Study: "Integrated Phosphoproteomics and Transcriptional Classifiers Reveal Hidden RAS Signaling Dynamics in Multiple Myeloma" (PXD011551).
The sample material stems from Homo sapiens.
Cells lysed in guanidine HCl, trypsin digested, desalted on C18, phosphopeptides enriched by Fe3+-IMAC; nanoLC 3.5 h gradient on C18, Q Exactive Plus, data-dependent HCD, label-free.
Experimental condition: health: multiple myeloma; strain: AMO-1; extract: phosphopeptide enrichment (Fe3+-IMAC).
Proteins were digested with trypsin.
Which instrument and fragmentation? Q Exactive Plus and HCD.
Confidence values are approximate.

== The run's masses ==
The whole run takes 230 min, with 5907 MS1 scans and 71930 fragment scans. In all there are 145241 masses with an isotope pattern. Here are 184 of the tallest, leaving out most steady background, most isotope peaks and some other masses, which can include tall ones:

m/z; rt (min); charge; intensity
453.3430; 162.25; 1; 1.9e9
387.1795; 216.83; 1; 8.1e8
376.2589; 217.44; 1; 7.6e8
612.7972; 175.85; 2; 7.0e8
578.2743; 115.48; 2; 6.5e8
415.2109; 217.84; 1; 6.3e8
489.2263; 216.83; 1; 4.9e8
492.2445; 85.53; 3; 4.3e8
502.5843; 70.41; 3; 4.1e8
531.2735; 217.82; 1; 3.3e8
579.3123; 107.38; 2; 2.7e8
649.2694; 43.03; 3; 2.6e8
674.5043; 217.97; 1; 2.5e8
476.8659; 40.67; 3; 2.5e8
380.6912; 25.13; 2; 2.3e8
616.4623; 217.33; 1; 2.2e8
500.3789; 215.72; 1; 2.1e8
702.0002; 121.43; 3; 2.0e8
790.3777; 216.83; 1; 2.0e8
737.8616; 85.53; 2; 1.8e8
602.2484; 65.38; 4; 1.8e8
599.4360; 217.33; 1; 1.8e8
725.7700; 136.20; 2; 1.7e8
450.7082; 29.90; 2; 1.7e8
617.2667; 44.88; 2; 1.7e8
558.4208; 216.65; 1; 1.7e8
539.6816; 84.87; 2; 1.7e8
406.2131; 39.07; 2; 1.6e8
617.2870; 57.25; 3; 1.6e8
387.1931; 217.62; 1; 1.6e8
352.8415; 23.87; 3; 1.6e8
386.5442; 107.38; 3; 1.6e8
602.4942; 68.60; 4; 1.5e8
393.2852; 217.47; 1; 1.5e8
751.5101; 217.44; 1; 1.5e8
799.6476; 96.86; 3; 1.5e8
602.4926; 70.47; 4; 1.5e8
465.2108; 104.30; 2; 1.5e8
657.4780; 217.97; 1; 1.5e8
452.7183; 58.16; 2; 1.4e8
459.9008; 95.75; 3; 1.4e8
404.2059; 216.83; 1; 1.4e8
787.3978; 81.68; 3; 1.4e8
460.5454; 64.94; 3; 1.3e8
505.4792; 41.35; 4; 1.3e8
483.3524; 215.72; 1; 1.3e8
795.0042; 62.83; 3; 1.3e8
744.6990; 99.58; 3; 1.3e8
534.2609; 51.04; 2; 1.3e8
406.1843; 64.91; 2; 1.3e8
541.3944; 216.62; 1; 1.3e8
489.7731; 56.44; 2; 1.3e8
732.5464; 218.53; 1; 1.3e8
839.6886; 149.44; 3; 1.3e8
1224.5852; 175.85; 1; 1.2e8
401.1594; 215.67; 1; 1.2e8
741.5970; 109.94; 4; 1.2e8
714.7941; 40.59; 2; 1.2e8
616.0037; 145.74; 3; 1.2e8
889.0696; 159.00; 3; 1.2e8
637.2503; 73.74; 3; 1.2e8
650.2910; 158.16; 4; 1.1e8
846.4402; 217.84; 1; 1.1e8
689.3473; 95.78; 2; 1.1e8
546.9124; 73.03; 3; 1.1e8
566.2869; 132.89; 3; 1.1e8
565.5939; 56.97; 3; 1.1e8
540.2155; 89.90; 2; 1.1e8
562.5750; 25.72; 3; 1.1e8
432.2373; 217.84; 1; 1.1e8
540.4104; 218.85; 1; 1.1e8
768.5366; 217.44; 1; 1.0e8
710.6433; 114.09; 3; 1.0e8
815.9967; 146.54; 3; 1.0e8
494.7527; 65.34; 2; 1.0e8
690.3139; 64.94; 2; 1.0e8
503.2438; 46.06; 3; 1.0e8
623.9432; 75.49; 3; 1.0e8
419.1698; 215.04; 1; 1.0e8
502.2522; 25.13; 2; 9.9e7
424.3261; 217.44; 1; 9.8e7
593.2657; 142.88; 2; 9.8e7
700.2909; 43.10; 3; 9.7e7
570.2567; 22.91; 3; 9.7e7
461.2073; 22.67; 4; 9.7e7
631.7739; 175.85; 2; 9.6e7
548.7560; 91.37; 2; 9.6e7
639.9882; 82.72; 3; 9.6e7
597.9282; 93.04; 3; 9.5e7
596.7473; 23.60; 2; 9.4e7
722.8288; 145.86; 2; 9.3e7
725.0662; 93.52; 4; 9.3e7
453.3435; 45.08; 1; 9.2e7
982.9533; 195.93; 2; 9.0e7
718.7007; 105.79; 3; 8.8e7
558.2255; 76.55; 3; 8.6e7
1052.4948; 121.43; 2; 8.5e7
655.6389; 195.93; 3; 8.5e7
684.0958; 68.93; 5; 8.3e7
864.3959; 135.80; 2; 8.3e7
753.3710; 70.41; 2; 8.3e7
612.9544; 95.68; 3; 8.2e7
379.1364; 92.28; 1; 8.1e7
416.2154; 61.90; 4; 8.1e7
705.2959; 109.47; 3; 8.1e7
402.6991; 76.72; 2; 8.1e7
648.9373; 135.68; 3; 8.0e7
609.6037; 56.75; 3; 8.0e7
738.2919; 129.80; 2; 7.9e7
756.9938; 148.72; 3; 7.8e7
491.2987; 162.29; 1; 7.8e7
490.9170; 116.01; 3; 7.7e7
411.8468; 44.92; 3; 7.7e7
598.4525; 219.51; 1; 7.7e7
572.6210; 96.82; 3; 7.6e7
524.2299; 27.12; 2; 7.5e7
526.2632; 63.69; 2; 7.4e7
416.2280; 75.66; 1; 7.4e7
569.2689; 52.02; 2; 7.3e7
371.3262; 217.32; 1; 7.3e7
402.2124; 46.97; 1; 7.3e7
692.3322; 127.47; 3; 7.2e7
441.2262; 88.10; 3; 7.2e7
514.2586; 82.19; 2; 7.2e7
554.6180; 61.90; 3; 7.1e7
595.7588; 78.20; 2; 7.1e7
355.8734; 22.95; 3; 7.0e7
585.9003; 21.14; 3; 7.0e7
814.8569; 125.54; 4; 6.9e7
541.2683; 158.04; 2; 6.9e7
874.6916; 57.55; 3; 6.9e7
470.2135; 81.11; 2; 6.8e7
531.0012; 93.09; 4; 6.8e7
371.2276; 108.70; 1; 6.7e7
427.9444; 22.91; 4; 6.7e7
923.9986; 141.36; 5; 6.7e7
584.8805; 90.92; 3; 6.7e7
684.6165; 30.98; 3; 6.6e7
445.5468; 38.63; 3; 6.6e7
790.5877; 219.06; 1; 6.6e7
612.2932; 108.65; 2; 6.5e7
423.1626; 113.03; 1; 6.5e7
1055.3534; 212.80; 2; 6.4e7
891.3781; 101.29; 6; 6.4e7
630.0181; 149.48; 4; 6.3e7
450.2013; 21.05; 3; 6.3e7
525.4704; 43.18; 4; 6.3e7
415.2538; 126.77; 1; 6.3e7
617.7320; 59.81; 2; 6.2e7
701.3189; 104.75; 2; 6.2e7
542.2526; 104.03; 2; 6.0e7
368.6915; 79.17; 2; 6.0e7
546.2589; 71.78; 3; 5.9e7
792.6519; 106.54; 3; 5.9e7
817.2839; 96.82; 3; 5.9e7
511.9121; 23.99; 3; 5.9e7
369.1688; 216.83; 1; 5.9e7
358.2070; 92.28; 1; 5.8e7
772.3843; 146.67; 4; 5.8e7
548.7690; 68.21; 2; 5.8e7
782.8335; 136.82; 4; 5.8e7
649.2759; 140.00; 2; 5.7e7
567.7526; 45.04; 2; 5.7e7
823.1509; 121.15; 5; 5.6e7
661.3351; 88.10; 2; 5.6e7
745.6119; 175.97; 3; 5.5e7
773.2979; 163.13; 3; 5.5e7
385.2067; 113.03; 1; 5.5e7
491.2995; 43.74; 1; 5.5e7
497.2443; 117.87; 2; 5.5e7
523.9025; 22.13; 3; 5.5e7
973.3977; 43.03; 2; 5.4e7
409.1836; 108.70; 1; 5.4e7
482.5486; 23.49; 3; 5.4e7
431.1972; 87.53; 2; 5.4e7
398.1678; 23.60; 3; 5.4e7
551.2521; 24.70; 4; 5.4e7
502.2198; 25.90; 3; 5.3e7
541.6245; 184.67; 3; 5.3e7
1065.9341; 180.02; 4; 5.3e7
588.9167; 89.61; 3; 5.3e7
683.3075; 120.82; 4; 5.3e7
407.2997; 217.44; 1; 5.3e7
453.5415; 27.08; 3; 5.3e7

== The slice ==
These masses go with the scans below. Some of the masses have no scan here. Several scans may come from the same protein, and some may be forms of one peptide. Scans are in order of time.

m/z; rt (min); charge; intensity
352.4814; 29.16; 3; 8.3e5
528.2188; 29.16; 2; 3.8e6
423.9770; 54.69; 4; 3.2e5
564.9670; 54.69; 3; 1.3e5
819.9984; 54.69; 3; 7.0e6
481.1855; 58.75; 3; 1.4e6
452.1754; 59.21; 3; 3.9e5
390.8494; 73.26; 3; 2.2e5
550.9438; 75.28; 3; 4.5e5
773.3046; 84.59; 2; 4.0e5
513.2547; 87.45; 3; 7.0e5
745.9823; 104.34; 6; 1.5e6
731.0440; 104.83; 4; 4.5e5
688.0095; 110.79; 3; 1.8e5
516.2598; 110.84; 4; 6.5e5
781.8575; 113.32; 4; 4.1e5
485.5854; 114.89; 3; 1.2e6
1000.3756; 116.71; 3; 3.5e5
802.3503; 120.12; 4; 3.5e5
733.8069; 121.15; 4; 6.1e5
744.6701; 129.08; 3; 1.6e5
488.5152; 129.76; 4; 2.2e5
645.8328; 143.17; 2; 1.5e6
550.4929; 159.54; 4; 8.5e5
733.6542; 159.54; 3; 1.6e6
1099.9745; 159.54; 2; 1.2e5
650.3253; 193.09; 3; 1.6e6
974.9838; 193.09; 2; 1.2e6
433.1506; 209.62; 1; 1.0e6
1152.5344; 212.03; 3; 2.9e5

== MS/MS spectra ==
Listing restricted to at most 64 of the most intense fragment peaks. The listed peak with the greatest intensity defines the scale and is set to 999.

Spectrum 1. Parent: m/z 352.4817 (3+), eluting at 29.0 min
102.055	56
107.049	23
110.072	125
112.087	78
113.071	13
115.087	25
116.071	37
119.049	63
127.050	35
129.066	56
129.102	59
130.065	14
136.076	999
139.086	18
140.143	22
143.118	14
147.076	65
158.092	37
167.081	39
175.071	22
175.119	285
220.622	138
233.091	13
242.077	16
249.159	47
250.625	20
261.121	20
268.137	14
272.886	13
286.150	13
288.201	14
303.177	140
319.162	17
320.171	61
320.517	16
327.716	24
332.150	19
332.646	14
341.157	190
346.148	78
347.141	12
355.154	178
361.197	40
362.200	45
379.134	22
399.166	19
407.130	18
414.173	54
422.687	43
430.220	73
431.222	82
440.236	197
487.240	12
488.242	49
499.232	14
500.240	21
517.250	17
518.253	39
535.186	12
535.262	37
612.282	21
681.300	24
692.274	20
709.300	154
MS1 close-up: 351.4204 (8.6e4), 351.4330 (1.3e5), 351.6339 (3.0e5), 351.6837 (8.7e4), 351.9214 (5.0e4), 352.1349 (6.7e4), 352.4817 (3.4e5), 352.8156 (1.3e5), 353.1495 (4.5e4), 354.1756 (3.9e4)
Best match: LYS(ph)GDHQR
Posterior probability: 0.95
Ion assignments: [(110.072, "imm H"), (112.087, "imm R-NH3"), (136.076, "imm Y"), (158.092, "y1-NH3"), (175.119, "y1"), (220.622, "y3++"), (249.159, "a2"), (286.150, "y2-NH3"), (303.177, "y2"), (341.157, "y6-H3PO4++"), (422.687, "y7-H3PO4++"), (440.236, "y3"), (612.282, "y5"), (681.300, "y6-H3PO4")]

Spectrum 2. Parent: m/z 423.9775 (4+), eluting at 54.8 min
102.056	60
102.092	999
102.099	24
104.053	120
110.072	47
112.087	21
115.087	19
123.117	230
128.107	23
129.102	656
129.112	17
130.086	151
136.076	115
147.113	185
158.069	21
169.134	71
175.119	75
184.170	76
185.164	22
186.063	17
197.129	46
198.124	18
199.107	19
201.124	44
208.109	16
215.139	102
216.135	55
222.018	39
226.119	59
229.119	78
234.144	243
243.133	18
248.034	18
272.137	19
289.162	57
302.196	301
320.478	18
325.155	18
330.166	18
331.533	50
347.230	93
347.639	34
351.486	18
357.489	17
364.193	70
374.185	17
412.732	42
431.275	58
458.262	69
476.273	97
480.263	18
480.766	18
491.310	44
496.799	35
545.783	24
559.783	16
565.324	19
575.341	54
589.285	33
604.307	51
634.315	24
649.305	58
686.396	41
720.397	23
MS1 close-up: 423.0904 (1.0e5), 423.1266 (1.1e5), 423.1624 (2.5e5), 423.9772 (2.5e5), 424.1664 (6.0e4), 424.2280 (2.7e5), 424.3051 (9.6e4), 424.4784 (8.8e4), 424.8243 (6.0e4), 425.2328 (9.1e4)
Best match: MKNKPRS(ph)PVVELSK
Posterior probability: 0.99
Ion assignments: [(102.056, "imm E"), (104.053, "imm M"), (112.087, "imm R-NH3"), (129.102, "y1-H2O"), (130.086, "y1-NH3"), (147.113, "y1"), (216.135, "y2-H2O"), (234.144, "y2"), (243.133, "b4-NH3++"), (330.166, "int ELS"), (347.230, "y3"), (374.185, "b3"), (412.732, "b7-H3PO4++"), (458.262, "y4-H2O"), (476.273, "y4"), (559.783, "b9++"), (575.341, "y5")]

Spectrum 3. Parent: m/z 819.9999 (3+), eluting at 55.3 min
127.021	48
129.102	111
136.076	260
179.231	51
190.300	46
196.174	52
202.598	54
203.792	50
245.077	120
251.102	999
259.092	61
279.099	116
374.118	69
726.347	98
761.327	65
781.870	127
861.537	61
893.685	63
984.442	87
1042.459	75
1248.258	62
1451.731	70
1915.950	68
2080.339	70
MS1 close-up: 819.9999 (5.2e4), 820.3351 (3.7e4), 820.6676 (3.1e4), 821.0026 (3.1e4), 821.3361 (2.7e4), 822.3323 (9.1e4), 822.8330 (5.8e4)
Best match: none found

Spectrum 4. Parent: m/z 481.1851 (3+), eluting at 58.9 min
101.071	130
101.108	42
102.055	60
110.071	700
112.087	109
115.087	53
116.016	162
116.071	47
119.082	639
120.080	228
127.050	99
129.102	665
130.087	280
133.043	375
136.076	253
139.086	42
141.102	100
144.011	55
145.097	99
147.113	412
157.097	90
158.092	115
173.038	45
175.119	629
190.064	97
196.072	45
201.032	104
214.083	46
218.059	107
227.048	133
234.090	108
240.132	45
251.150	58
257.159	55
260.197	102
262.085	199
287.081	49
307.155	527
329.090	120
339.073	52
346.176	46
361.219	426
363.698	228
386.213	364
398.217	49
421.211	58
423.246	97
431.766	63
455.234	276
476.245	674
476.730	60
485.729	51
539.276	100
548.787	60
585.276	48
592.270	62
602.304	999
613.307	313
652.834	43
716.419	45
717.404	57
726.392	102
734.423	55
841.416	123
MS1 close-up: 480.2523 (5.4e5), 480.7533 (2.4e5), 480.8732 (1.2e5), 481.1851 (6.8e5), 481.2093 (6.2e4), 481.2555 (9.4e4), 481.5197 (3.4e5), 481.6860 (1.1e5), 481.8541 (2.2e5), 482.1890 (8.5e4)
Best match: C(cam)GS(ph)SEDLHDSVR
Posterior probability: 0.75
Also possible: C(cam)GSS(ph)EDLHDSVR [0.25]
The peaks do not settle the modification site.
Ion assignments (best match): [(102.055, "imm E"), (110.071, "imm H"), (112.087, "imm R-NH3"), (133.043, "a1"), (158.092, "y1-NH3"), (175.119, "y1"), (190.064, "a2"), (218.059, "b2"), (251.150, "int LH"), (257.159, "y2-NH3"), (287.081, "b3-H3PO4"), (307.155, "y5++"), (361.219, "y3"), (363.698, "y6++"), (421.211, "y7++"), (476.245, "y4"), (476.730, "y8-H2O++"), (485.729, "y8++"), (592.270, "y11-H3PO4++"), (613.307, "y5"), (726.392, "y6"), (841.416, "y7")]

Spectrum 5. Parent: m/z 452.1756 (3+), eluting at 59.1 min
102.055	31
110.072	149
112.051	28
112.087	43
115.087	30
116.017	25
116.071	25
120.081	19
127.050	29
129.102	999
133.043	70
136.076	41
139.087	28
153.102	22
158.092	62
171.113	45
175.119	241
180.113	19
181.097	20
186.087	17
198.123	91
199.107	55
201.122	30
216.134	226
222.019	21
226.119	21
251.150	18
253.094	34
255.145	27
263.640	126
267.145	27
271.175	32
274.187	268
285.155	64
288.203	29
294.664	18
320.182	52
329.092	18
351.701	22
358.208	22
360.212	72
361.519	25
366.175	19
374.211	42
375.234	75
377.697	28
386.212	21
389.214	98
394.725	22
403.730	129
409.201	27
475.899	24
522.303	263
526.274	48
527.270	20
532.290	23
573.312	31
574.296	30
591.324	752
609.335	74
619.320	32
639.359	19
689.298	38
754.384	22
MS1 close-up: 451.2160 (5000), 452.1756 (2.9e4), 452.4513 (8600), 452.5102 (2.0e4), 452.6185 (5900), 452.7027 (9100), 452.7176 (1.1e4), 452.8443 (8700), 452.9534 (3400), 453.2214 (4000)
Best match: C(cam)GS(ph)SEDLHDVR
Posterior probability: 0.55
Also possible: C(cam)GSS(ph)EDLHDVR [0.40]
The peaks do not settle the modification site.
Ion assignments (best match): [(102.055, "imm E"), (110.072, "imm H"), (112.087, "imm R-NH3"), (133.043, "a1"), (158.092, "y1-NH3"), (175.119, "y1"), (263.640, "y4++"), (274.187, "y2"), (320.182, "y5++"), (366.175, "int DLH"), (377.697, "y6++"), (389.214, "y3"), (526.274, "y4"), (639.359, "y5"), (754.384, "y6")]

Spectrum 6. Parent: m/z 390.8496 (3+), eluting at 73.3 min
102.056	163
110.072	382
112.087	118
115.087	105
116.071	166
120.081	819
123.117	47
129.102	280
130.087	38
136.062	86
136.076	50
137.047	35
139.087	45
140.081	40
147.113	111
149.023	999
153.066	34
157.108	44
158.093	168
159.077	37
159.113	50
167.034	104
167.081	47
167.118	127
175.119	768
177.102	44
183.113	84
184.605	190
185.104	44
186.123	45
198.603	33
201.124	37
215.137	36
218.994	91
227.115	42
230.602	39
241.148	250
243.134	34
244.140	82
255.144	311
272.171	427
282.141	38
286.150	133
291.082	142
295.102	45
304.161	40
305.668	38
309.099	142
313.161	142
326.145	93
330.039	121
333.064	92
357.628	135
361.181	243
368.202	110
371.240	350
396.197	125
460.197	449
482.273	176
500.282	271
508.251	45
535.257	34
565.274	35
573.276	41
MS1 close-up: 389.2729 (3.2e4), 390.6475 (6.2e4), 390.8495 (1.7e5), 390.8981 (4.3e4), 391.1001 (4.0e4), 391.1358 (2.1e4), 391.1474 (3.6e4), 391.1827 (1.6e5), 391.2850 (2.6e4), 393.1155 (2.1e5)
Best match: SRS(ph)M(ox)LEVPR
Posterior probability: 0.98
Ion assignments: [(102.056, "imm E"), (112.087, "imm R-NH3"), (157.108, "y1-H2O"), (158.093, "y1-NH3"), (175.119, "y1"), (186.123, "y3++"), (227.115, "b2-NH3"), (230.602, "b4-H3PO4++"), (244.140, "b2"), (255.144, "y2-NH3"), (272.171, "y2"), (313.161, "b3-H3PO4"), (371.240, "y3"), (460.197, "b4-H3PO4"), (482.273, "y4-H2O"), (500.282, "y4"), (573.276, "b5-H3PO4")]

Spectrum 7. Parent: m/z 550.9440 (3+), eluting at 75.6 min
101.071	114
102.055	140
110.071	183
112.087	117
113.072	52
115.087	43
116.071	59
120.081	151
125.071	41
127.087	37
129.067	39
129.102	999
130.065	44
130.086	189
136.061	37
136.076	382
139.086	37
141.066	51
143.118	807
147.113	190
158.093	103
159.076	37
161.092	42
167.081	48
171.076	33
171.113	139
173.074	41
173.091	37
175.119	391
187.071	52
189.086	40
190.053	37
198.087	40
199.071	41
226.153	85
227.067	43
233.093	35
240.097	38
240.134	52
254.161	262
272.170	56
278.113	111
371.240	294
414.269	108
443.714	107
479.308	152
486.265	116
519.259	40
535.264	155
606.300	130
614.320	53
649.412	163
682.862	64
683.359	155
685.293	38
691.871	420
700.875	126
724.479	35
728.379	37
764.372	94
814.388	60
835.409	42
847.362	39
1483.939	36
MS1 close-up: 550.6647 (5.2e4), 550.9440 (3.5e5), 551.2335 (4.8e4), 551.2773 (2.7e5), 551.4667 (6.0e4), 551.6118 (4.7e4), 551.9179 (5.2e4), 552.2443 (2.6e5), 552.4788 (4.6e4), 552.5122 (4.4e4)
Best match: GLPRPKS(ph)AGTATQMR
Posterior probability: 0.99
Ion assignments: [(101.071, "imm Q"), (112.087, "imm R-NH3"), (143.118, "a2"), (158.093, "y1-NH3"), (171.113, "b2"), (175.119, "y1"), (479.308, "int PRPK"), (535.264, "y4"), (606.300, "y5"), (649.412, "b6"), (691.871, "y13-H3PO4++"), (764.372, "y7"), (835.409, "y8")]

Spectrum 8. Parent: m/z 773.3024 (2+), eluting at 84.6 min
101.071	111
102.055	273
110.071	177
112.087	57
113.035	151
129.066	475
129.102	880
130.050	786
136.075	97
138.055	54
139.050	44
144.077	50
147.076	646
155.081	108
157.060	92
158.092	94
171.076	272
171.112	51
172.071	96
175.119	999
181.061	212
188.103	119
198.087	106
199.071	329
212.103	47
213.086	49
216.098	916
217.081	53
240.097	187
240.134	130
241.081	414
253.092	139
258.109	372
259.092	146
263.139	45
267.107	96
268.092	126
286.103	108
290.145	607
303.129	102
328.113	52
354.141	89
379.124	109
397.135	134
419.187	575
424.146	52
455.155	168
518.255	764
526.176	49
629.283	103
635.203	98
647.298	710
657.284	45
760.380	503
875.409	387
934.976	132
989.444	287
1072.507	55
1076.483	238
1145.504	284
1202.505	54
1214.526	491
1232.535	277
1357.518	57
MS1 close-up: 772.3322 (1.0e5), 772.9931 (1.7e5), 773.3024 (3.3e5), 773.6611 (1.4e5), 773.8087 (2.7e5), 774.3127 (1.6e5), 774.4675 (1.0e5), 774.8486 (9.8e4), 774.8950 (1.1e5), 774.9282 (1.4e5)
Best match: TNSS(ph)SNDLEVEDR
Posterior probability: 0.85
Ion assignments: [(102.055, "imm E"), (112.087, "imm R-NH3"), (158.092, "y1-NH3"), (175.119, "y1"), (188.103, "a2"), (198.087, "b2-H2O"), (199.071, "b2-NH3"), (216.098, "b2"), (286.103, "b3-NH3"), (290.145, "y2"), (303.129, "b3"), (419.187, "y3"), (518.255, "y4"), (629.283, "y5-H2O"), (647.298, "y5"), (760.380, "y6"), (875.409, "y7"), (989.444, "y8"), (1076.483, "y9"), (1145.504, "y10-H3PO4"), (1232.535, "y11-H3PO4")]

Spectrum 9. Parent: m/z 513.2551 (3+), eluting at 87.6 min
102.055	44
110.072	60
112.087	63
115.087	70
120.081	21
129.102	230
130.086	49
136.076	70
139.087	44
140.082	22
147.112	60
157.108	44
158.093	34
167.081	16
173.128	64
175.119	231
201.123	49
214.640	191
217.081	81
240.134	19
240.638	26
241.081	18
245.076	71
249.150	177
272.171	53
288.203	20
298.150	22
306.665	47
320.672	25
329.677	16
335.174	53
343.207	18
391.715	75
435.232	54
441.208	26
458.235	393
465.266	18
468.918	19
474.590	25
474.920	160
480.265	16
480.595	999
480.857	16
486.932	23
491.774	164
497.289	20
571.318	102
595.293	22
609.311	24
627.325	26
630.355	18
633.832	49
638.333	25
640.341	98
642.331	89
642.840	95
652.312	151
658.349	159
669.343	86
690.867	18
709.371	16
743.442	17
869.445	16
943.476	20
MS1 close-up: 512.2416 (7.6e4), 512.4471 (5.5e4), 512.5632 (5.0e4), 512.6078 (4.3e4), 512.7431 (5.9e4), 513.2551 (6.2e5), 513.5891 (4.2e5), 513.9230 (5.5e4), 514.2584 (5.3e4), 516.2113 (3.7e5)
Best match: RSVDISLGDS(ph)PRR
Posterior probability: 0.99
Ion assignments: [(112.087, "imm R-NH3"), (157.108, "y1-H2O"), (158.093, "y1-NH3"), (173.128, "int IS-CO"), (175.119, "y1"), (201.123, "int IS"), (214.640, "y3++"), (249.150, "y4-H3PO4++"), (306.665, "y5-H3PO4++"), (320.672, "b6-H2O++"), (329.677, "b6++"), (335.174, "y6-H3PO4++"), (343.207, "b3"), (391.715, "y7-H3PO4++"), (435.232, "y8-H3PO4++"), (441.208, "b4-NH3"), (458.235, "b4"), (480.595, "precursor-H3PO4+++"), (491.774, "y9-H3PO4++"), (497.289, "y4-H3PO4"), (571.318, "b5"), (630.355, "a6"), (640.341, "b6-H2O"), (642.331, "y12-H3PO4++"), (658.349, "b6"), (669.343, "y6-H3PO4"), (869.445, "y8-H3PO4"), (943.476, "b9")]

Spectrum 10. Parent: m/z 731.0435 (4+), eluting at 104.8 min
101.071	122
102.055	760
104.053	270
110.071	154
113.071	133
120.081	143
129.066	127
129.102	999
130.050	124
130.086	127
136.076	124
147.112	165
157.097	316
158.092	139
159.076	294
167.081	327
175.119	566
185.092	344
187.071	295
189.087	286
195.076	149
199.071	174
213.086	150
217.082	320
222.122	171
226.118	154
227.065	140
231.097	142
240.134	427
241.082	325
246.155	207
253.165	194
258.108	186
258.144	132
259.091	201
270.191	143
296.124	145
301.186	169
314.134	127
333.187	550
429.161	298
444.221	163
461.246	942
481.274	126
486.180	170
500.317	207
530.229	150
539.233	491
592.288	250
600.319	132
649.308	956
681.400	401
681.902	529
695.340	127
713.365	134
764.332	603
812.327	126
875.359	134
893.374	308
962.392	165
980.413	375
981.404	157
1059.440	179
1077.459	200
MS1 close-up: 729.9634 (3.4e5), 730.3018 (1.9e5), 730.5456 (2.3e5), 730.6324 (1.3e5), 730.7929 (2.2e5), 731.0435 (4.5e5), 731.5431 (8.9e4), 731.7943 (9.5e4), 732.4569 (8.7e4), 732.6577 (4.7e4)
Best match: EKLQEEGGGSDEEETGS(ph)PSEDGMQSAR at M+2
Posterior probability: 0.40
Also possible: EKLQEEGGGS(ph)DEEETGSPSEDGMQSAR at M+2 [0.35]; EKLQEEGGGSDEEET(ph)GSPSEDGMQSAR at M+2 [0.10]
The peaks do not settle the modification site.
Ion assignments (best match): [(101.071, "imm Q"), (102.055, "a1"), (104.053, "imm M"), (157.097, "int PS-CO"), (158.092, "y1-NH3"), (159.076, "int TG"), (167.081, "int PS-H2O"), (175.119, "y1"), (185.092, "int PS"), (187.071, "int EG"), (189.087, "int SE-CO"), (199.071, "int SE-H2O"), (213.086, "int ET-H2O"), (217.082, "int SE"), (222.122, "y4-H2O++"), (231.097, "int ET"), (240.134, "b2-H2O"), (241.082, "int EE-H2O"), (246.155, "y2"), (258.108, "int QE"), (258.144, "b2"), (259.091, "int EE"), (296.124, "int PSE-H2O"), (314.134, "int PSE"), (333.187, "y3"), (429.161, "int PSED"), (444.221, "y4-NH3"), (461.246, "y4"), (481.274, "b4-H2O"), (486.180, "int PSEDG"), (530.229, "y10-H2O++"), (539.233, "y10++"), (592.288, "y5"), (649.308, "y6"), (764.332, "y7"), (875.359, "y8-H2O"), (893.374, "y8"), (962.392, "y9-H2O"), (980.413, "y9"), (1059.440, "y10-H2O"), (1077.459, "y10")]

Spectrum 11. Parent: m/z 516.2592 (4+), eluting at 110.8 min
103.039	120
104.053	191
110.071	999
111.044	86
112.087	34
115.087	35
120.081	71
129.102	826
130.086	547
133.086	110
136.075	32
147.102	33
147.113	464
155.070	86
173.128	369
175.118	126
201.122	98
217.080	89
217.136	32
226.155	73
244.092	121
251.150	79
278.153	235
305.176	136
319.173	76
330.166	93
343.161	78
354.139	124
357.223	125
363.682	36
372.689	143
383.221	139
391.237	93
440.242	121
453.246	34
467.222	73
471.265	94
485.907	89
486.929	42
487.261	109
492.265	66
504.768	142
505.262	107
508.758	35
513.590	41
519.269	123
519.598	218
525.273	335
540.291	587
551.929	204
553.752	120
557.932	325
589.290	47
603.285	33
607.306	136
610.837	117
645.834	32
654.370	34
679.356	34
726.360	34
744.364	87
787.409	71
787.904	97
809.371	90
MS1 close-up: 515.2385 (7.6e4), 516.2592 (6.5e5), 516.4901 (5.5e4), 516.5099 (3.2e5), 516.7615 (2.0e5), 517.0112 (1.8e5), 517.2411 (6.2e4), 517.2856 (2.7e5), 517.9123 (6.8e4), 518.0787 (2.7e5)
Best match: SLRNS(ph)PKNEVLHTDIMK
Posterior probability: 0.99
Ion assignments: [(104.053, "imm M"), (110.071, "imm H"), (112.087, "imm R-NH3"), (129.102, "y1-H2O"), (130.086, "y1-NH3"), (147.113, "y1"), (173.128, "a2"), (201.122, "b2"), (217.080, "int TD"), (226.155, "int PK"), (244.092, "int NE"), (251.150, "int LH"), (278.153, "y2"), (319.173, "b6-H3PO4++"), (330.166, "int TDI"), (343.161, "int NEV"), (354.139, "int HTD"), (357.223, "b3"), (363.682, "y6-H2O++"), (372.689, "y6++"), (383.221, "b7-H3PO4++"), (391.237, "y3"), (440.242, "b8-H3PO4++"), (467.222, "int LHTD"), (471.265, "b4"), (485.907, "b12+++"), (504.768, "b9-H3PO4++"), (540.291, "b5-H3PO4"), (553.752, "b9++"), (557.932, "b14+++"), (603.285, "b10++"), (607.306, "y5"), (610.837, "b11-H3PO4++"), (726.360, "y6-H2O"), (744.364, "y6"), (787.409, "b14-H3PO4++"), (787.904, "b14-H3PO4++ isotope")]

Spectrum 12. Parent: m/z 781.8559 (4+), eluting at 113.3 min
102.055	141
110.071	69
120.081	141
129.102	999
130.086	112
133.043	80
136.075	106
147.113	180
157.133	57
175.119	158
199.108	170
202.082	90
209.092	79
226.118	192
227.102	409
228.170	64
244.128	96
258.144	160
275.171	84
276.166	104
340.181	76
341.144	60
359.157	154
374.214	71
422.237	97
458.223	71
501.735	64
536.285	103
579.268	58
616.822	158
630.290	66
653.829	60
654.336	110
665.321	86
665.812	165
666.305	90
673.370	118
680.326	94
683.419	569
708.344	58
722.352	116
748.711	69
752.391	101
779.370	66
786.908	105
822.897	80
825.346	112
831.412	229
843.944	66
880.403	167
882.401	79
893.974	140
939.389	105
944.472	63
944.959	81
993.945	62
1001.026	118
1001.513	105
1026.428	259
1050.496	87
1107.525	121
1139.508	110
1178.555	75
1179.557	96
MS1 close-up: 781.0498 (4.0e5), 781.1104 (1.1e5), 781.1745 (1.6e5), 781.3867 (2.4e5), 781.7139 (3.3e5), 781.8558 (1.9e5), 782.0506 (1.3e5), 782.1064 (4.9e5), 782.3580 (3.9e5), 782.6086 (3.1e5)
Best match: VKKNS(ph)VHEQEAINSDPELSNC(cam)ENFQK
Posterior probability: 0.99
Ion assignments: [(102.055, "imm E"), (110.071, "imm H"), (120.081, "imm F"), (129.102, "y1-H2O"), (130.086, "y1-NH3"), (133.043, "imm C(cam)"), (147.113, "y1"), (228.170, "b2"), (258.144, "y2-NH3"), (275.171, "y2"), (422.237, "y3"), (501.735, "b8++"), (536.285, "y4"), (616.822, "b11-H3PO4++"), (630.290, "b10++"), (665.321, "y5"), (665.812, "b11++"), (673.370, "b12-H3PO4++"), (722.352, "b12++"), (779.370, "b13++"), (822.897, "b14++"), (825.346, "y6"), (831.412, "b15-H3PO4++"), (880.403, "b15++"), (939.389, "y7"), (944.472, "b17-H3PO4++"), (1026.428, "y8"), (1139.508, "y9")]

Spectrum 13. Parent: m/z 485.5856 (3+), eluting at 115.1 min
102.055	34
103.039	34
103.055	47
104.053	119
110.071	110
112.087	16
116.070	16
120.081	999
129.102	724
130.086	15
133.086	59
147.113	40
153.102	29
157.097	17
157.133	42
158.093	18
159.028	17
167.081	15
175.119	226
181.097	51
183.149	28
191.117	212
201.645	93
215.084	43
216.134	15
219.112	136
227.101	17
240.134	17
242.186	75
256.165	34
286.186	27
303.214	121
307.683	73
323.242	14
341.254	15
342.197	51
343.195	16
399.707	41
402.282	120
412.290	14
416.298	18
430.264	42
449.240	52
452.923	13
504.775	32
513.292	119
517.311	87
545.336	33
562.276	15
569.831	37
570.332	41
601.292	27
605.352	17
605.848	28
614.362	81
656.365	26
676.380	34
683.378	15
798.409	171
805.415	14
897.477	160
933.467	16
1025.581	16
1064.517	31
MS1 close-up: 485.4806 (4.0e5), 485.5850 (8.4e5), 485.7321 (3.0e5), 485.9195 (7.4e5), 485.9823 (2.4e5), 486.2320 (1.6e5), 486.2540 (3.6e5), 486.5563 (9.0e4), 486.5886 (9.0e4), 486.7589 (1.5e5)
Best match: FALKVDS(ph)PDVKR
Posterior probability: 0.99
Ion assignments: [(112.087, "imm R-NH3"), (120.081, "imm F"), (158.093, "y1-NH3"), (175.119, "y1"), (191.117, "a2"), (201.645, "y3++"), (219.112, "b2"), (242.186, "int LK"), (286.186, "y2-NH3"), (303.214, "y2"), (307.683, "y5++"), (341.254, "int LKV"), (342.197, "y6-H3PO4++"), (343.195, "int KVD"), (399.707, "y7-H3PO4++"), (402.282, "y3"), (412.290, "int ALKV"), (449.240, "y8-H3PO4++"), (452.923, "precursor-H3PO4+++"), (513.292, "y9-H3PO4++"), (517.311, "y4"), (562.276, "y9++"), (569.831, "y10-H3PO4++"), (570.332, "y10-H3PO4++ isotope"), (605.352, "y11-H3PO4++"), (614.362, "y5"), (683.378, "y6-H3PO4"), (798.409, "y7-H3PO4"), (897.477, "y8-H3PO4"), (1025.581, "y9-H3PO4")]

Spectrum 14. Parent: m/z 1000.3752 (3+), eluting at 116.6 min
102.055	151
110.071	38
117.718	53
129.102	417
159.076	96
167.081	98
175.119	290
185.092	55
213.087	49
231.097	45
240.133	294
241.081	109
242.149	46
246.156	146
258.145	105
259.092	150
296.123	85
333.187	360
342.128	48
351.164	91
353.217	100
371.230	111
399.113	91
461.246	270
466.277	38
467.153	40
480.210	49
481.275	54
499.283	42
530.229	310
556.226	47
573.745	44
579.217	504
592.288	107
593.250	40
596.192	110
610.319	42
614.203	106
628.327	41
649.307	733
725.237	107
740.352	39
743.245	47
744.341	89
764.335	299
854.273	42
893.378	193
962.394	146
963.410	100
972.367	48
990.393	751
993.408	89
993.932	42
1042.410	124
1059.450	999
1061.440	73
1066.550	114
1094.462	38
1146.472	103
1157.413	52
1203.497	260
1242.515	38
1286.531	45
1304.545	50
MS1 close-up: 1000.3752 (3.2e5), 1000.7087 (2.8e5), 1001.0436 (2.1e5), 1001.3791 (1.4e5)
Best match: EKLQEEGGGS(ph)DEEETGSPS(ph)EDGMQSAR
Posterior probability: 0.90
Also possible: EKLQEEGGGSDEEET(ph)GSPS(ph)EDGMQSAR [0.05]
The peaks do not settle the modification site.
Ion assignments (best match): [(102.055, "a1"), (159.076, "int TG"), (167.081, "int SP-H2O"), (175.119, "y1"), (185.092, "int SP"), (213.087, "int ET-H2O"), (231.097, "int ET"), (240.133, "b2-H2O"), (241.081, "int EE-H2O"), (242.149, "int LQ"), (246.156, "y2"), (258.145, "b2"), (259.092, "int EE"), (333.187, "y3"), (353.217, "b3-H2O"), (371.230, "b3"), (461.246, "y4"), (481.275, "b4-H2O"), (499.283, "b4"), (530.229, "y10-H3PO4++"), (573.745, "y11-H3PO4++"), (579.217, "y10++"), (592.288, "y5"), (610.319, "b5-H2O"), (628.327, "b5"), (649.307, "y6"), (740.352, "b6-NH3"), (764.335, "y7"), (893.378, "y8"), (962.394, "y9-H3PO4"), (1059.450, "y10-H3PO4"), (1203.497, "y12-H3PO4"), (1304.545, "y13-H3PO4")]

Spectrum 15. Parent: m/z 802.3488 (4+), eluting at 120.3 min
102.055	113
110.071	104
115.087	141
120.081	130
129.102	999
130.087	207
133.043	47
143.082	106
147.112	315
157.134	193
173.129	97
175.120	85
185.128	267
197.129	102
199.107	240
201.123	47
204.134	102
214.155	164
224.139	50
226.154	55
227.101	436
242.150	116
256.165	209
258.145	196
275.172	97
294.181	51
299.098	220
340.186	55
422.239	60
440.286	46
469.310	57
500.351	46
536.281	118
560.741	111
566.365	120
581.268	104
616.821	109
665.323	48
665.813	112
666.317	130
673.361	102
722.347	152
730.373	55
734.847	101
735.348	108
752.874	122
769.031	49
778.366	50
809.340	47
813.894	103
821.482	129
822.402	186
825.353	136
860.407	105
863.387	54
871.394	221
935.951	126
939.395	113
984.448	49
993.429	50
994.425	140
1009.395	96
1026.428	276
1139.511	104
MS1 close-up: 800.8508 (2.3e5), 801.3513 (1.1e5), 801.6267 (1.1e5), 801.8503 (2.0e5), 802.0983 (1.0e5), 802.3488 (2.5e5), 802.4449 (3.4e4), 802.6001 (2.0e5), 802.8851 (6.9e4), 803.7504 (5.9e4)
Best match: VKKNS(ph)VHEQEAINS(ph)DPELSNC(cam)ENFQK at M+2
Posterior probability: 0.99
Ion assignments: [(102.055, "imm E"), (110.071, "imm H"), (120.081, "imm F"), (129.102, "y1-H2O"), (130.087, "y1-NH3"), (133.043, "imm C(cam)"), (147.112, "y1"), (258.145, "y2-NH3"), (275.172, "y2"), (340.186, "int PEL"), (422.239, "y3"), (536.281, "y4"), (616.821, "b11-H3PO4++"), (665.323, "y5"), (665.813, "b11++"), (666.317, "b11++ isotope"), (673.361, "b12-H3PO4++"), (722.347, "b12++"), (825.353, "y6"), (871.394, "b15-H3PO4++"), (939.395, "y7"), (1009.395, "y8-NH3"), (1026.428, "y8"), (1139.511, "y9")]

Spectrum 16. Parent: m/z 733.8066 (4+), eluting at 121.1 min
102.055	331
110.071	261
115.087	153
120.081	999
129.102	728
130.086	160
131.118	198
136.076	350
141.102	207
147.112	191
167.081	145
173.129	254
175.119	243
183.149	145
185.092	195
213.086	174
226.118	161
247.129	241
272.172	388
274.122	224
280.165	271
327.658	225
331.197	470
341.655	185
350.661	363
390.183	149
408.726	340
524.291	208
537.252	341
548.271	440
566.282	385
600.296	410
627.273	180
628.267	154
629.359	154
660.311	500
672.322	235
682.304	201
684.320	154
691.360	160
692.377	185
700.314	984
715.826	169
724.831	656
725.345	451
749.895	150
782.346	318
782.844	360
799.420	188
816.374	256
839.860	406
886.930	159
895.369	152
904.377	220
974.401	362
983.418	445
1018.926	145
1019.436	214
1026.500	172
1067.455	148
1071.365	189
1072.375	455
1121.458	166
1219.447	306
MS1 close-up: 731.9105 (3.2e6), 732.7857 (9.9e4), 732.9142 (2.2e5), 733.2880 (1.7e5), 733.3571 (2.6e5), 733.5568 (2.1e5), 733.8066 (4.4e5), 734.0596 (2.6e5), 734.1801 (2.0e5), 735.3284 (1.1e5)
Best match: S(ph)RHSSYPAGTEDDEGMGEEPSPFRGR at M+1
Posterior probability: 0.45
Also possible: SRHS(ph)SYPAGTEDDEGMGEEPSPFRGR at M+1 [0.35]; SRHSS(ph)YPAGTEDDEGMGEEPSPFRGR at M+1 [0.20]
The peaks do not settle the modification site.
Ion assignments (best match): [(102.055, "imm E"), (110.071, "imm H"), (120.081, "imm F"), (130.086, "y3+++"), (136.076, "imm Y"), (167.081, "int PS-H2O"), (175.119, "y1"), (185.092, "int PS"), (226.118, "int PAG"), (350.661, "b6-H3PO4++"), (408.726, "y7++"), (537.252, "b5-H3PO4"), (566.282, "y10++"), (660.311, "y12++"), (700.314, "b6-H3PO4"), (715.826, "y13-H2O++"), (724.831, "y13++"), (782.346, "y14++"), (782.844, "y14++ isotope"), (799.420, "y7-NH3"), (839.860, "y15++"), (895.369, "y16-H2O++"), (904.377, "y16++"), (974.401, "y18-H2O++"), (983.418, "y18++"), (1018.926, "y19++"), (1019.436, "y19++ isotope"), (1067.455, "y20++")]

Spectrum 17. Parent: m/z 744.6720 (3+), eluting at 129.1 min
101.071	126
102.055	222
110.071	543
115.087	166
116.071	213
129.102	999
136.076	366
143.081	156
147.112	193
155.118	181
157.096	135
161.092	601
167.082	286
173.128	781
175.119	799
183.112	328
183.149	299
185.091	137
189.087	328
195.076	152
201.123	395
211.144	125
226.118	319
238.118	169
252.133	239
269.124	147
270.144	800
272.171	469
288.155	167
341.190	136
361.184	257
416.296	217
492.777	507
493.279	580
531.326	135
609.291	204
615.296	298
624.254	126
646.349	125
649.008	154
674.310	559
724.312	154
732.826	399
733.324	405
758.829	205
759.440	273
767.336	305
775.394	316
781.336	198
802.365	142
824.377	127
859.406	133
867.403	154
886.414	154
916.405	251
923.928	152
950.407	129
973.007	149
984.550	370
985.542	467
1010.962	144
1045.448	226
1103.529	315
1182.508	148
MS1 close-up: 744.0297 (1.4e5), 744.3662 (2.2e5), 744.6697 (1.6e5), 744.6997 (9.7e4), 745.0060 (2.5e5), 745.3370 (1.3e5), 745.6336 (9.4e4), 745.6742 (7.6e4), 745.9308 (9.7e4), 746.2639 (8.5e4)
Best match: LSSLSLS(ph)PANHENQPSEGER
Posterior probability: 0.98
Ion assignments: [(101.071, "imm Q"), (102.055, "imm E"), (110.071, "imm H"), (173.128, "a2"), (175.119, "y1"), (183.112, "b2-H2O"), (201.123, "b2"), (270.144, "b3-H2O"), (288.155, "b3"), (361.184, "y3"), (674.310, "y6"), (724.312, "y13-NH3++"), (732.826, "y13++"), (733.324, "y13++ isotope"), (767.336, "y14-H3PO4++"), (802.365, "y7"), (867.403, "y16-H3PO4++"), (916.405, "y8"), (923.928, "y17-H3PO4++"), (1010.962, "y19-H3PO4++"), (1045.448, "y9"), (1182.508, "y10")]

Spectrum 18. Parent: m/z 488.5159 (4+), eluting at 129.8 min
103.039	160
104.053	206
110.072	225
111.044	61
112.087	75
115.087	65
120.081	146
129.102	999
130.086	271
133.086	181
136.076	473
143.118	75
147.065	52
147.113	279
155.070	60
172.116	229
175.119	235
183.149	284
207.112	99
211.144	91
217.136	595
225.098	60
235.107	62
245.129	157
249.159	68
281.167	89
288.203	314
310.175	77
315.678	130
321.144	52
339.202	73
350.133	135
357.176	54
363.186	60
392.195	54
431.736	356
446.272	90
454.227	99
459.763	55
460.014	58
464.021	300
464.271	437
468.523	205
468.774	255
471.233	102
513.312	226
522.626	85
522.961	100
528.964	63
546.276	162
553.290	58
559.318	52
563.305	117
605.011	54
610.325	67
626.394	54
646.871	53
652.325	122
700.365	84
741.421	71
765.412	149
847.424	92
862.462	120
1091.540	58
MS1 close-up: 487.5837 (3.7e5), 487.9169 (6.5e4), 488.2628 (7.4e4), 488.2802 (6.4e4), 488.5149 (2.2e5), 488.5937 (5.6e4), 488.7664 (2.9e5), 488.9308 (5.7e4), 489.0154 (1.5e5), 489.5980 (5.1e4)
Best match: RFTRS(ph)LLRPGQAAELR
Posterior probability: 0.85
Ion assignments: [(112.087, "imm R-NH3"), (120.081, "imm F"), (175.119, "y1"), (281.167, "b4++"), (288.203, "y2"), (315.678, "b5-H3PO4++"), (464.021, "precursor-H3PO4++++"), (464.271, "precursor-H3PO4++++ isotope"), (559.318, "y5"), (646.871, "y12-H3PO4++"), (765.412, "y13-NH3++")]

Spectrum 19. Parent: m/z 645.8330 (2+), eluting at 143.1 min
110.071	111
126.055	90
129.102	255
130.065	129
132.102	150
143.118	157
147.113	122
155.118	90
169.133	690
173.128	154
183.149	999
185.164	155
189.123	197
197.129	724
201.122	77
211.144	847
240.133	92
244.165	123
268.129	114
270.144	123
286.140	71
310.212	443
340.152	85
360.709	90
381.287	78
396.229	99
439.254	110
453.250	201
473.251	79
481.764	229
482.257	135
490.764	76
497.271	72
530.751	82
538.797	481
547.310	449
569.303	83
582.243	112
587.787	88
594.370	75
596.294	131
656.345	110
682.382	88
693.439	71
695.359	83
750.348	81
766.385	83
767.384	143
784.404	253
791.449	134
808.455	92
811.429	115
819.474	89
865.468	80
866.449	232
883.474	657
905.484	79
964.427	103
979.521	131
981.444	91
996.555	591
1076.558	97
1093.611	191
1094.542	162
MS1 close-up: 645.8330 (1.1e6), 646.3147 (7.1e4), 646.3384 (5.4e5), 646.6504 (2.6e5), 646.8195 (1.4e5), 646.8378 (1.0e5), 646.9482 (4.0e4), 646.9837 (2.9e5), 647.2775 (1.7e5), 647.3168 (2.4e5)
Best match: VPLVQRGS(ph)ANGL
Posterior probability: 0.99
Ion assignments: [(132.102, "y1"), (169.133, "a2"), (183.149, "int PL-CO"), (189.123, "y2"), (197.129, "b2"), (211.144, "int PL"), (286.140, "y3-NH3"), (310.212, "b3"), (547.310, "y11-H3PO4++"), (587.787, "y11-NH3++"), (594.370, "int PLVQR"), (596.294, "y11++"), (656.345, "y7-H3PO4"), (693.439, "b6"), (784.404, "y8-H3PO4"), (883.474, "y9-H3PO4"), (964.427, "y9-NH3"), (981.444, "y9"), (996.555, "y10-H3PO4"), (1093.611, "y11-H3PO4"), (1094.542, "y10")]

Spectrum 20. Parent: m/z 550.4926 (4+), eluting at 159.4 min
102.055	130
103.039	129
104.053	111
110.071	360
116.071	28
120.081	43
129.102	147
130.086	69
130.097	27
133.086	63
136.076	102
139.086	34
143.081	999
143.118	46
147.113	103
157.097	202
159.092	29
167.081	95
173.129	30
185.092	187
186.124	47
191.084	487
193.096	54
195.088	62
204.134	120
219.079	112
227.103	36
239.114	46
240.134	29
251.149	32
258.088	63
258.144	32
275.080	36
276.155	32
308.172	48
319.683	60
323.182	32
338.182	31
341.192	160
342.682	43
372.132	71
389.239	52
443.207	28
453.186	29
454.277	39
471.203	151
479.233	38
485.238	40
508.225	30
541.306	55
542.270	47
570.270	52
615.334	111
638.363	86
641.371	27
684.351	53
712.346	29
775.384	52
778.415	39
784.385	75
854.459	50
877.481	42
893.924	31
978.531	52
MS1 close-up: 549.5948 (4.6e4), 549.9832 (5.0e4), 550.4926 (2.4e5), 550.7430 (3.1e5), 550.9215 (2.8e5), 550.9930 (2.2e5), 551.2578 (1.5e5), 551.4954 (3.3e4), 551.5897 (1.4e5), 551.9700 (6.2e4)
Best match: SMPSMGYMTHTVS(ph)APSLHGK
Posterior probability: 0.95
Ion assignments: [(104.053, "imm M"), (110.071, "imm H"), (129.102, "y1-H2O"), (130.086, "y1-NH3"), (136.076, "imm Y"), (147.113, "y1"), (186.124, "y2-H2O"), (191.084, "a2"), (204.134, "y2"), (219.079, "b2"), (308.172, "int LHG"), (319.683, "y6++"), (323.182, "y3-H2O"), (338.182, "int HTV"), (341.192, "y3"), (454.277, "y4"), (471.203, "int MTHT"), (479.233, "y9-H2O++"), (541.306, "y5"), (638.363, "y6"), (778.415, "y8-H3PO4"), (784.385, "y15-H3PO4++"), (877.481, "y9-H3PO4"), (978.531, "y10-H3PO4")]

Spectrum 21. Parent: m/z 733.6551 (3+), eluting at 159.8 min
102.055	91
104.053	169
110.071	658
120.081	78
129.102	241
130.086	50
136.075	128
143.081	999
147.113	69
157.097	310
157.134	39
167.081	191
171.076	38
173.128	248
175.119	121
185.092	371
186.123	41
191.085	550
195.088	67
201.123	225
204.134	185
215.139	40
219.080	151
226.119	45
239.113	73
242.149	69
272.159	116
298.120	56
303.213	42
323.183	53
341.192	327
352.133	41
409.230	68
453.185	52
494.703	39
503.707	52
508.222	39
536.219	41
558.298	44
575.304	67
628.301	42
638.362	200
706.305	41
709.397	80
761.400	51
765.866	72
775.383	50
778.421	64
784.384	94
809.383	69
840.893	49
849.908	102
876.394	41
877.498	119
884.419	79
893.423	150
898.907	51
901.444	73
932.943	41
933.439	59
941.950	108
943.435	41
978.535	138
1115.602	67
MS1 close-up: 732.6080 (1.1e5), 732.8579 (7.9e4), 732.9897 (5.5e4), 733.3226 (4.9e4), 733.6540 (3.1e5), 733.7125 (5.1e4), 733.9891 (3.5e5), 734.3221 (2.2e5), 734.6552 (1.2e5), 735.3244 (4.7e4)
The same neutral mass as scan 20, in a different charge state and at about the same time. Recurring here: scan 20's b2, y1, y2, y3 and y6.
Best match: SMPSMGYMTHTVS(ph)APSLHGK
Posterior probability: 0.98
Ion assignments: [(104.053, "imm M"), (110.071, "imm H"), (129.102, "y1-H2O"), (130.086, "y1-NH3"), (136.075, "imm Y"), (147.113, "y1"), (157.097, "int PS-CO"), (167.081, "int PS-H2O"), (173.128, "int TV-CO"), (185.092, "int PS"), (186.123, "y2-H2O"), (191.085, "a2"), (195.088, "int HG"), (201.123, "int TV"), (204.134, "y2"), (219.080, "b2"), (239.113, "int TH"), (298.120, "b3-H2O"), (323.183, "y3-H2O"), (341.192, "y3"), (352.133, "int MGY"), (536.219, "int PSMGY"), (558.298, "y11-H3PO4++"), (638.362, "y6"), (709.397, "y7"), (778.421, "y8-H3PO4"), (784.384, "y15-H3PO4++"), (849.908, "y16-H3PO4++"), (876.394, "y8"), (893.423, "y17-H3PO4++"), (941.950, "y18-H3PO4++"), (978.535, "y10-H3PO4"), (1115.602, "y11-H3PO4")]

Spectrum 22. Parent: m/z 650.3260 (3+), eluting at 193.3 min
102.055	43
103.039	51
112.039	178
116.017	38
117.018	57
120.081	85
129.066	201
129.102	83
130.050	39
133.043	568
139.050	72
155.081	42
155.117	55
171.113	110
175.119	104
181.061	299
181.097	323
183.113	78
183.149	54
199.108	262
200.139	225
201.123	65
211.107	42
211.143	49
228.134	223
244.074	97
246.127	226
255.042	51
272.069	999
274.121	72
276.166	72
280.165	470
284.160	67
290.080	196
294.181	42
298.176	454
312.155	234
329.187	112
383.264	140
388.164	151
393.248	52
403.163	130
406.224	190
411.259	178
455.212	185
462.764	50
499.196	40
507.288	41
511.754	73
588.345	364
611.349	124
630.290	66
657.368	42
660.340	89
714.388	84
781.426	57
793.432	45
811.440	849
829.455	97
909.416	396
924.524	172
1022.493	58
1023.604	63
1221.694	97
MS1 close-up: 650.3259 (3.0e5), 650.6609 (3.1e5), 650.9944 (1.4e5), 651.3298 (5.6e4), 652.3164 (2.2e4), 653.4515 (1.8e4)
Best match: (ac)-SC(cam)INLPTVLPGS(ph)PSKTR
Posterior probability: 0.99
Ion assignments: [(102.055, "a1"), (130.050, "b1"), (133.043, "imm C(cam)"), (155.081, "int PG"), (171.113, "int PT-CO"), (175.119, "y1"), (181.097, "int PT-H2O"), (183.113, "int TV-H2O"), (183.149, "int LP-CO"), (199.108, "int PT"), (200.139, "int IN-CO"), (201.123, "int TV"), (211.143, "int LP"), (228.134, "int IN"), (246.127, "int C(cam)I-CO"), (272.069, "b2-H2O"), (274.121, "int C(cam)I"), (276.166, "y2"), (280.165, "int PTV-H2O"), (290.080, "b2"), (298.176, "int PTV"), (329.187, "y6-H3PO4++"), (388.164, "int C(cam)IN"), (403.163, "b3"), (406.224, "y8-H3PO4++"), (411.259, "int LPTV"), (455.212, "y8++"), (462.764, "y9-H3PO4++"), (499.196, "b4-H2O"), (511.754, "y9++"), (588.345, "y5"), (611.349, "y12-H3PO4++"), (630.290, "b5"), (657.368, "y6-H3PO4"), (660.340, "y12++"), (714.388, "y7-H3PO4"), (811.440, "y8-H3PO4"), (909.416, "y8"), (924.524, "y9-H3PO4"), (1022.493, "y9"), (1221.694, "y12-H3PO4")]

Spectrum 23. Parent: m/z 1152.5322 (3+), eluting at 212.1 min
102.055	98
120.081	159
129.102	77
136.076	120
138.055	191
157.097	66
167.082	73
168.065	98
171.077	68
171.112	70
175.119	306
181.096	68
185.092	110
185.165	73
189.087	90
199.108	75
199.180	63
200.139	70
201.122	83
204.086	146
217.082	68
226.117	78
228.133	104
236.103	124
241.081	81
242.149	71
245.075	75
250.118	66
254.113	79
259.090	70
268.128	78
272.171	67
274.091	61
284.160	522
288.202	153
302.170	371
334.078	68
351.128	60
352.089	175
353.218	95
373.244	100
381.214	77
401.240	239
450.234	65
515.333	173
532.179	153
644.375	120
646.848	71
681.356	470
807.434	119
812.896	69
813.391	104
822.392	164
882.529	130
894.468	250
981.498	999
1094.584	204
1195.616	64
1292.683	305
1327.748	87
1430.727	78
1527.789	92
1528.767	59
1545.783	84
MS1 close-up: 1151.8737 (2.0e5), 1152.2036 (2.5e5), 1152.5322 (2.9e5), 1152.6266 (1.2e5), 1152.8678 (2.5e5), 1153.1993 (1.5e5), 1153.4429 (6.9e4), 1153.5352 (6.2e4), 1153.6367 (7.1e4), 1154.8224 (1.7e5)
Best match: TSLVLNSDTC(cam)FENLTDPSS(ph)PTISSYENLLR at M+2
Posterior probability: 0.80
Also possible: TSLVLNSDTC(cam)FENLTDPS(ph)SPTISSYENLLR at M+2 [0.10]
The peaks do not settle the modification site.
Ion assignments (best match): [(102.055, "imm E"), (120.081, "imm F"), (136.076, "imm Y"), (157.097, "int PS-CO"), (167.082, "int PS-H2O"), (171.077, "b2-H2O"), (171.112, "int PT-CO"), (175.119, "y1"), (181.096, "int PT-H2O"), (185.092, "int PS"), (189.087, "b2"), (199.108, "int PT"), (200.139, "int LN-CO"), (201.122, "int SL"), (217.082, "int DT"), (228.133, "int LN"), (284.160, "b3-H2O"), (288.202, "y2"), (302.170, "b3"), (334.078, "int PSS(ph)-H2O"), (352.089, "int PSS(ph)"), (373.244, "a4"), (401.240, "b4"), (515.333, "y4"), (644.375, "y5"), (646.848, "y11++"), (681.356, "y12-H3PO4++"), (807.434, "y6"), (813.391, "b8-NH3"), (822.392, "y14++"), (894.468, "y7"), (981.498, "y8"), (1094.584, "y9"), (1292.683, "y11"), (1545.783, "y14-H3PO4")]

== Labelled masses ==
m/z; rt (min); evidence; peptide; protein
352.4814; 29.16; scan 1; LYS(ph)GDHQR; PLEKHA7
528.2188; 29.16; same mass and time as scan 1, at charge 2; LYS(ph)GDHQR; PLEKHA7
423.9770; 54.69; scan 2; MKNKPRS(ph)PVVELSK; GRK2
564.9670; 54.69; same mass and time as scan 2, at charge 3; MKNKPRS(ph)PVVELSK; GRK2
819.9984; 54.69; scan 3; not assigned; -
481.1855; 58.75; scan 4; C(cam)GS(ph)SEDLHDSVR (site uncertain); HDGFL2
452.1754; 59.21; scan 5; C(cam)GS(ph)SEDLHDVR (site uncertain); a variant or close relative of HDGFL2
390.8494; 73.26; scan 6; SRS(ph)M(ox)LEVPR; PLEKHA7
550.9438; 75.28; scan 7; GLPRPKS(ph)AGTATQMR; BAD
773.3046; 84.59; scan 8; TNSS(ph)SNDLEVEDR; SKA3
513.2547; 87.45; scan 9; RSVDISLGDS(ph)PRR; PLEKHA7
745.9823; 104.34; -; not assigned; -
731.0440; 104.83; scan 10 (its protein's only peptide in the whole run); EKLQEEGGGSDEEETGS(ph)PSEDGMQSAR at M+2 (site uncertain); PWP1 (rests on one peptide)
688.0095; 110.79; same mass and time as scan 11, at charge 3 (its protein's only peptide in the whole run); SLRNS(ph)PKNEVLHTDIMK; BICRAL (rests on one peptide)
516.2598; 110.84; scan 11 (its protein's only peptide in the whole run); SLRNS(ph)PKNEVLHTDIMK; BICRAL (rests on one peptide)
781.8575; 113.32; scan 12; VKKNS(ph)VHEQEAINSDPELSNC(cam)ENFQK; SKA3
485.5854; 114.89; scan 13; FALKVDS(ph)PDVKR; HDGFL2
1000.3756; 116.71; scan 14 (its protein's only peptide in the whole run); EKLQEEGGGS(ph)DEEETGSPS(ph)EDGMQSAR (site uncertain); PWP1 (rests on one peptide)
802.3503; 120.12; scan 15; VKKNS(ph)VHEQEAINS(ph)DPELSNC(cam)ENFQK at M+2; SKA3
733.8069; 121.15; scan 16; S(ph)RHSSYPAGTEDDEGMGEEPSPFRGR at M+1 (site uncertain); BAD
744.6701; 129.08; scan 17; LSSLSLS(ph)PANHENQPSEGER; MARF1
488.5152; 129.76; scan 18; RFTRS(ph)LLRPGQAAELR; DOCK10
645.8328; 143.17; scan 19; VPLVQRGS(ph)ANGL; GRK2
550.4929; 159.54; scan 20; SMPSMGYMTHTVS(ph)APSLHGK; PLEKHA7
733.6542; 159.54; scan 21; SMPSMGYMTHTVS(ph)APSLHGK; PLEKHA7
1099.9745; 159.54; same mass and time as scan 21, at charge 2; SMPSMGYMTHTVS(ph)APSLHGK; PLEKHA7
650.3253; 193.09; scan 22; (ac)-SC(cam)INLPTVLPGS(ph)PSKTR; TK1
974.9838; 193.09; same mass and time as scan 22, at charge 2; (ac)-SC(cam)INLPTVLPGS(ph)PSKTR; TK1
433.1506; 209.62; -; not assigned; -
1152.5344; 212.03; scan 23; TSLVLNSDTC(cam)FENLTDPSS(ph)PTISSYENLLR at M+2 (site uncertain); SKA3

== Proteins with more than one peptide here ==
- Scans 1, 6, 9, 20 and 21: 4 peptides of Pleckstrin homology domain-containing family A member 7 (PLEKHA7, Q6IQ23). These scans cover residues 554-562, 603-615, 631-650 and 1061-1068 of its 1121 residues.
- Scans 2 and 19: 2 peptides of Beta-adrenergic receptor kinase 1 (GRK2, P25098). These scans cover residues 664-689 of its 689 residues.
- Scans 4, 5 and 13: 3 peptides of Hepatoma-derived growth factor-related protein 2 (HDGFL2, Q7Z4V5) or of its close relatives.
- Scans 7 and 16: 2 peptides of Bcl2-associated agonist of cell death (BAD, Q92934). These scans cover residues 71-96 and 128-142 of its 168 residues.
- Scans 8, 12, 15 and 23: 3 peptides of Spindle and kinetochore-associated protein 3 (SKA3, Q8IX90). These scans cover residues 106-131 and 315-357 of its 412 residues.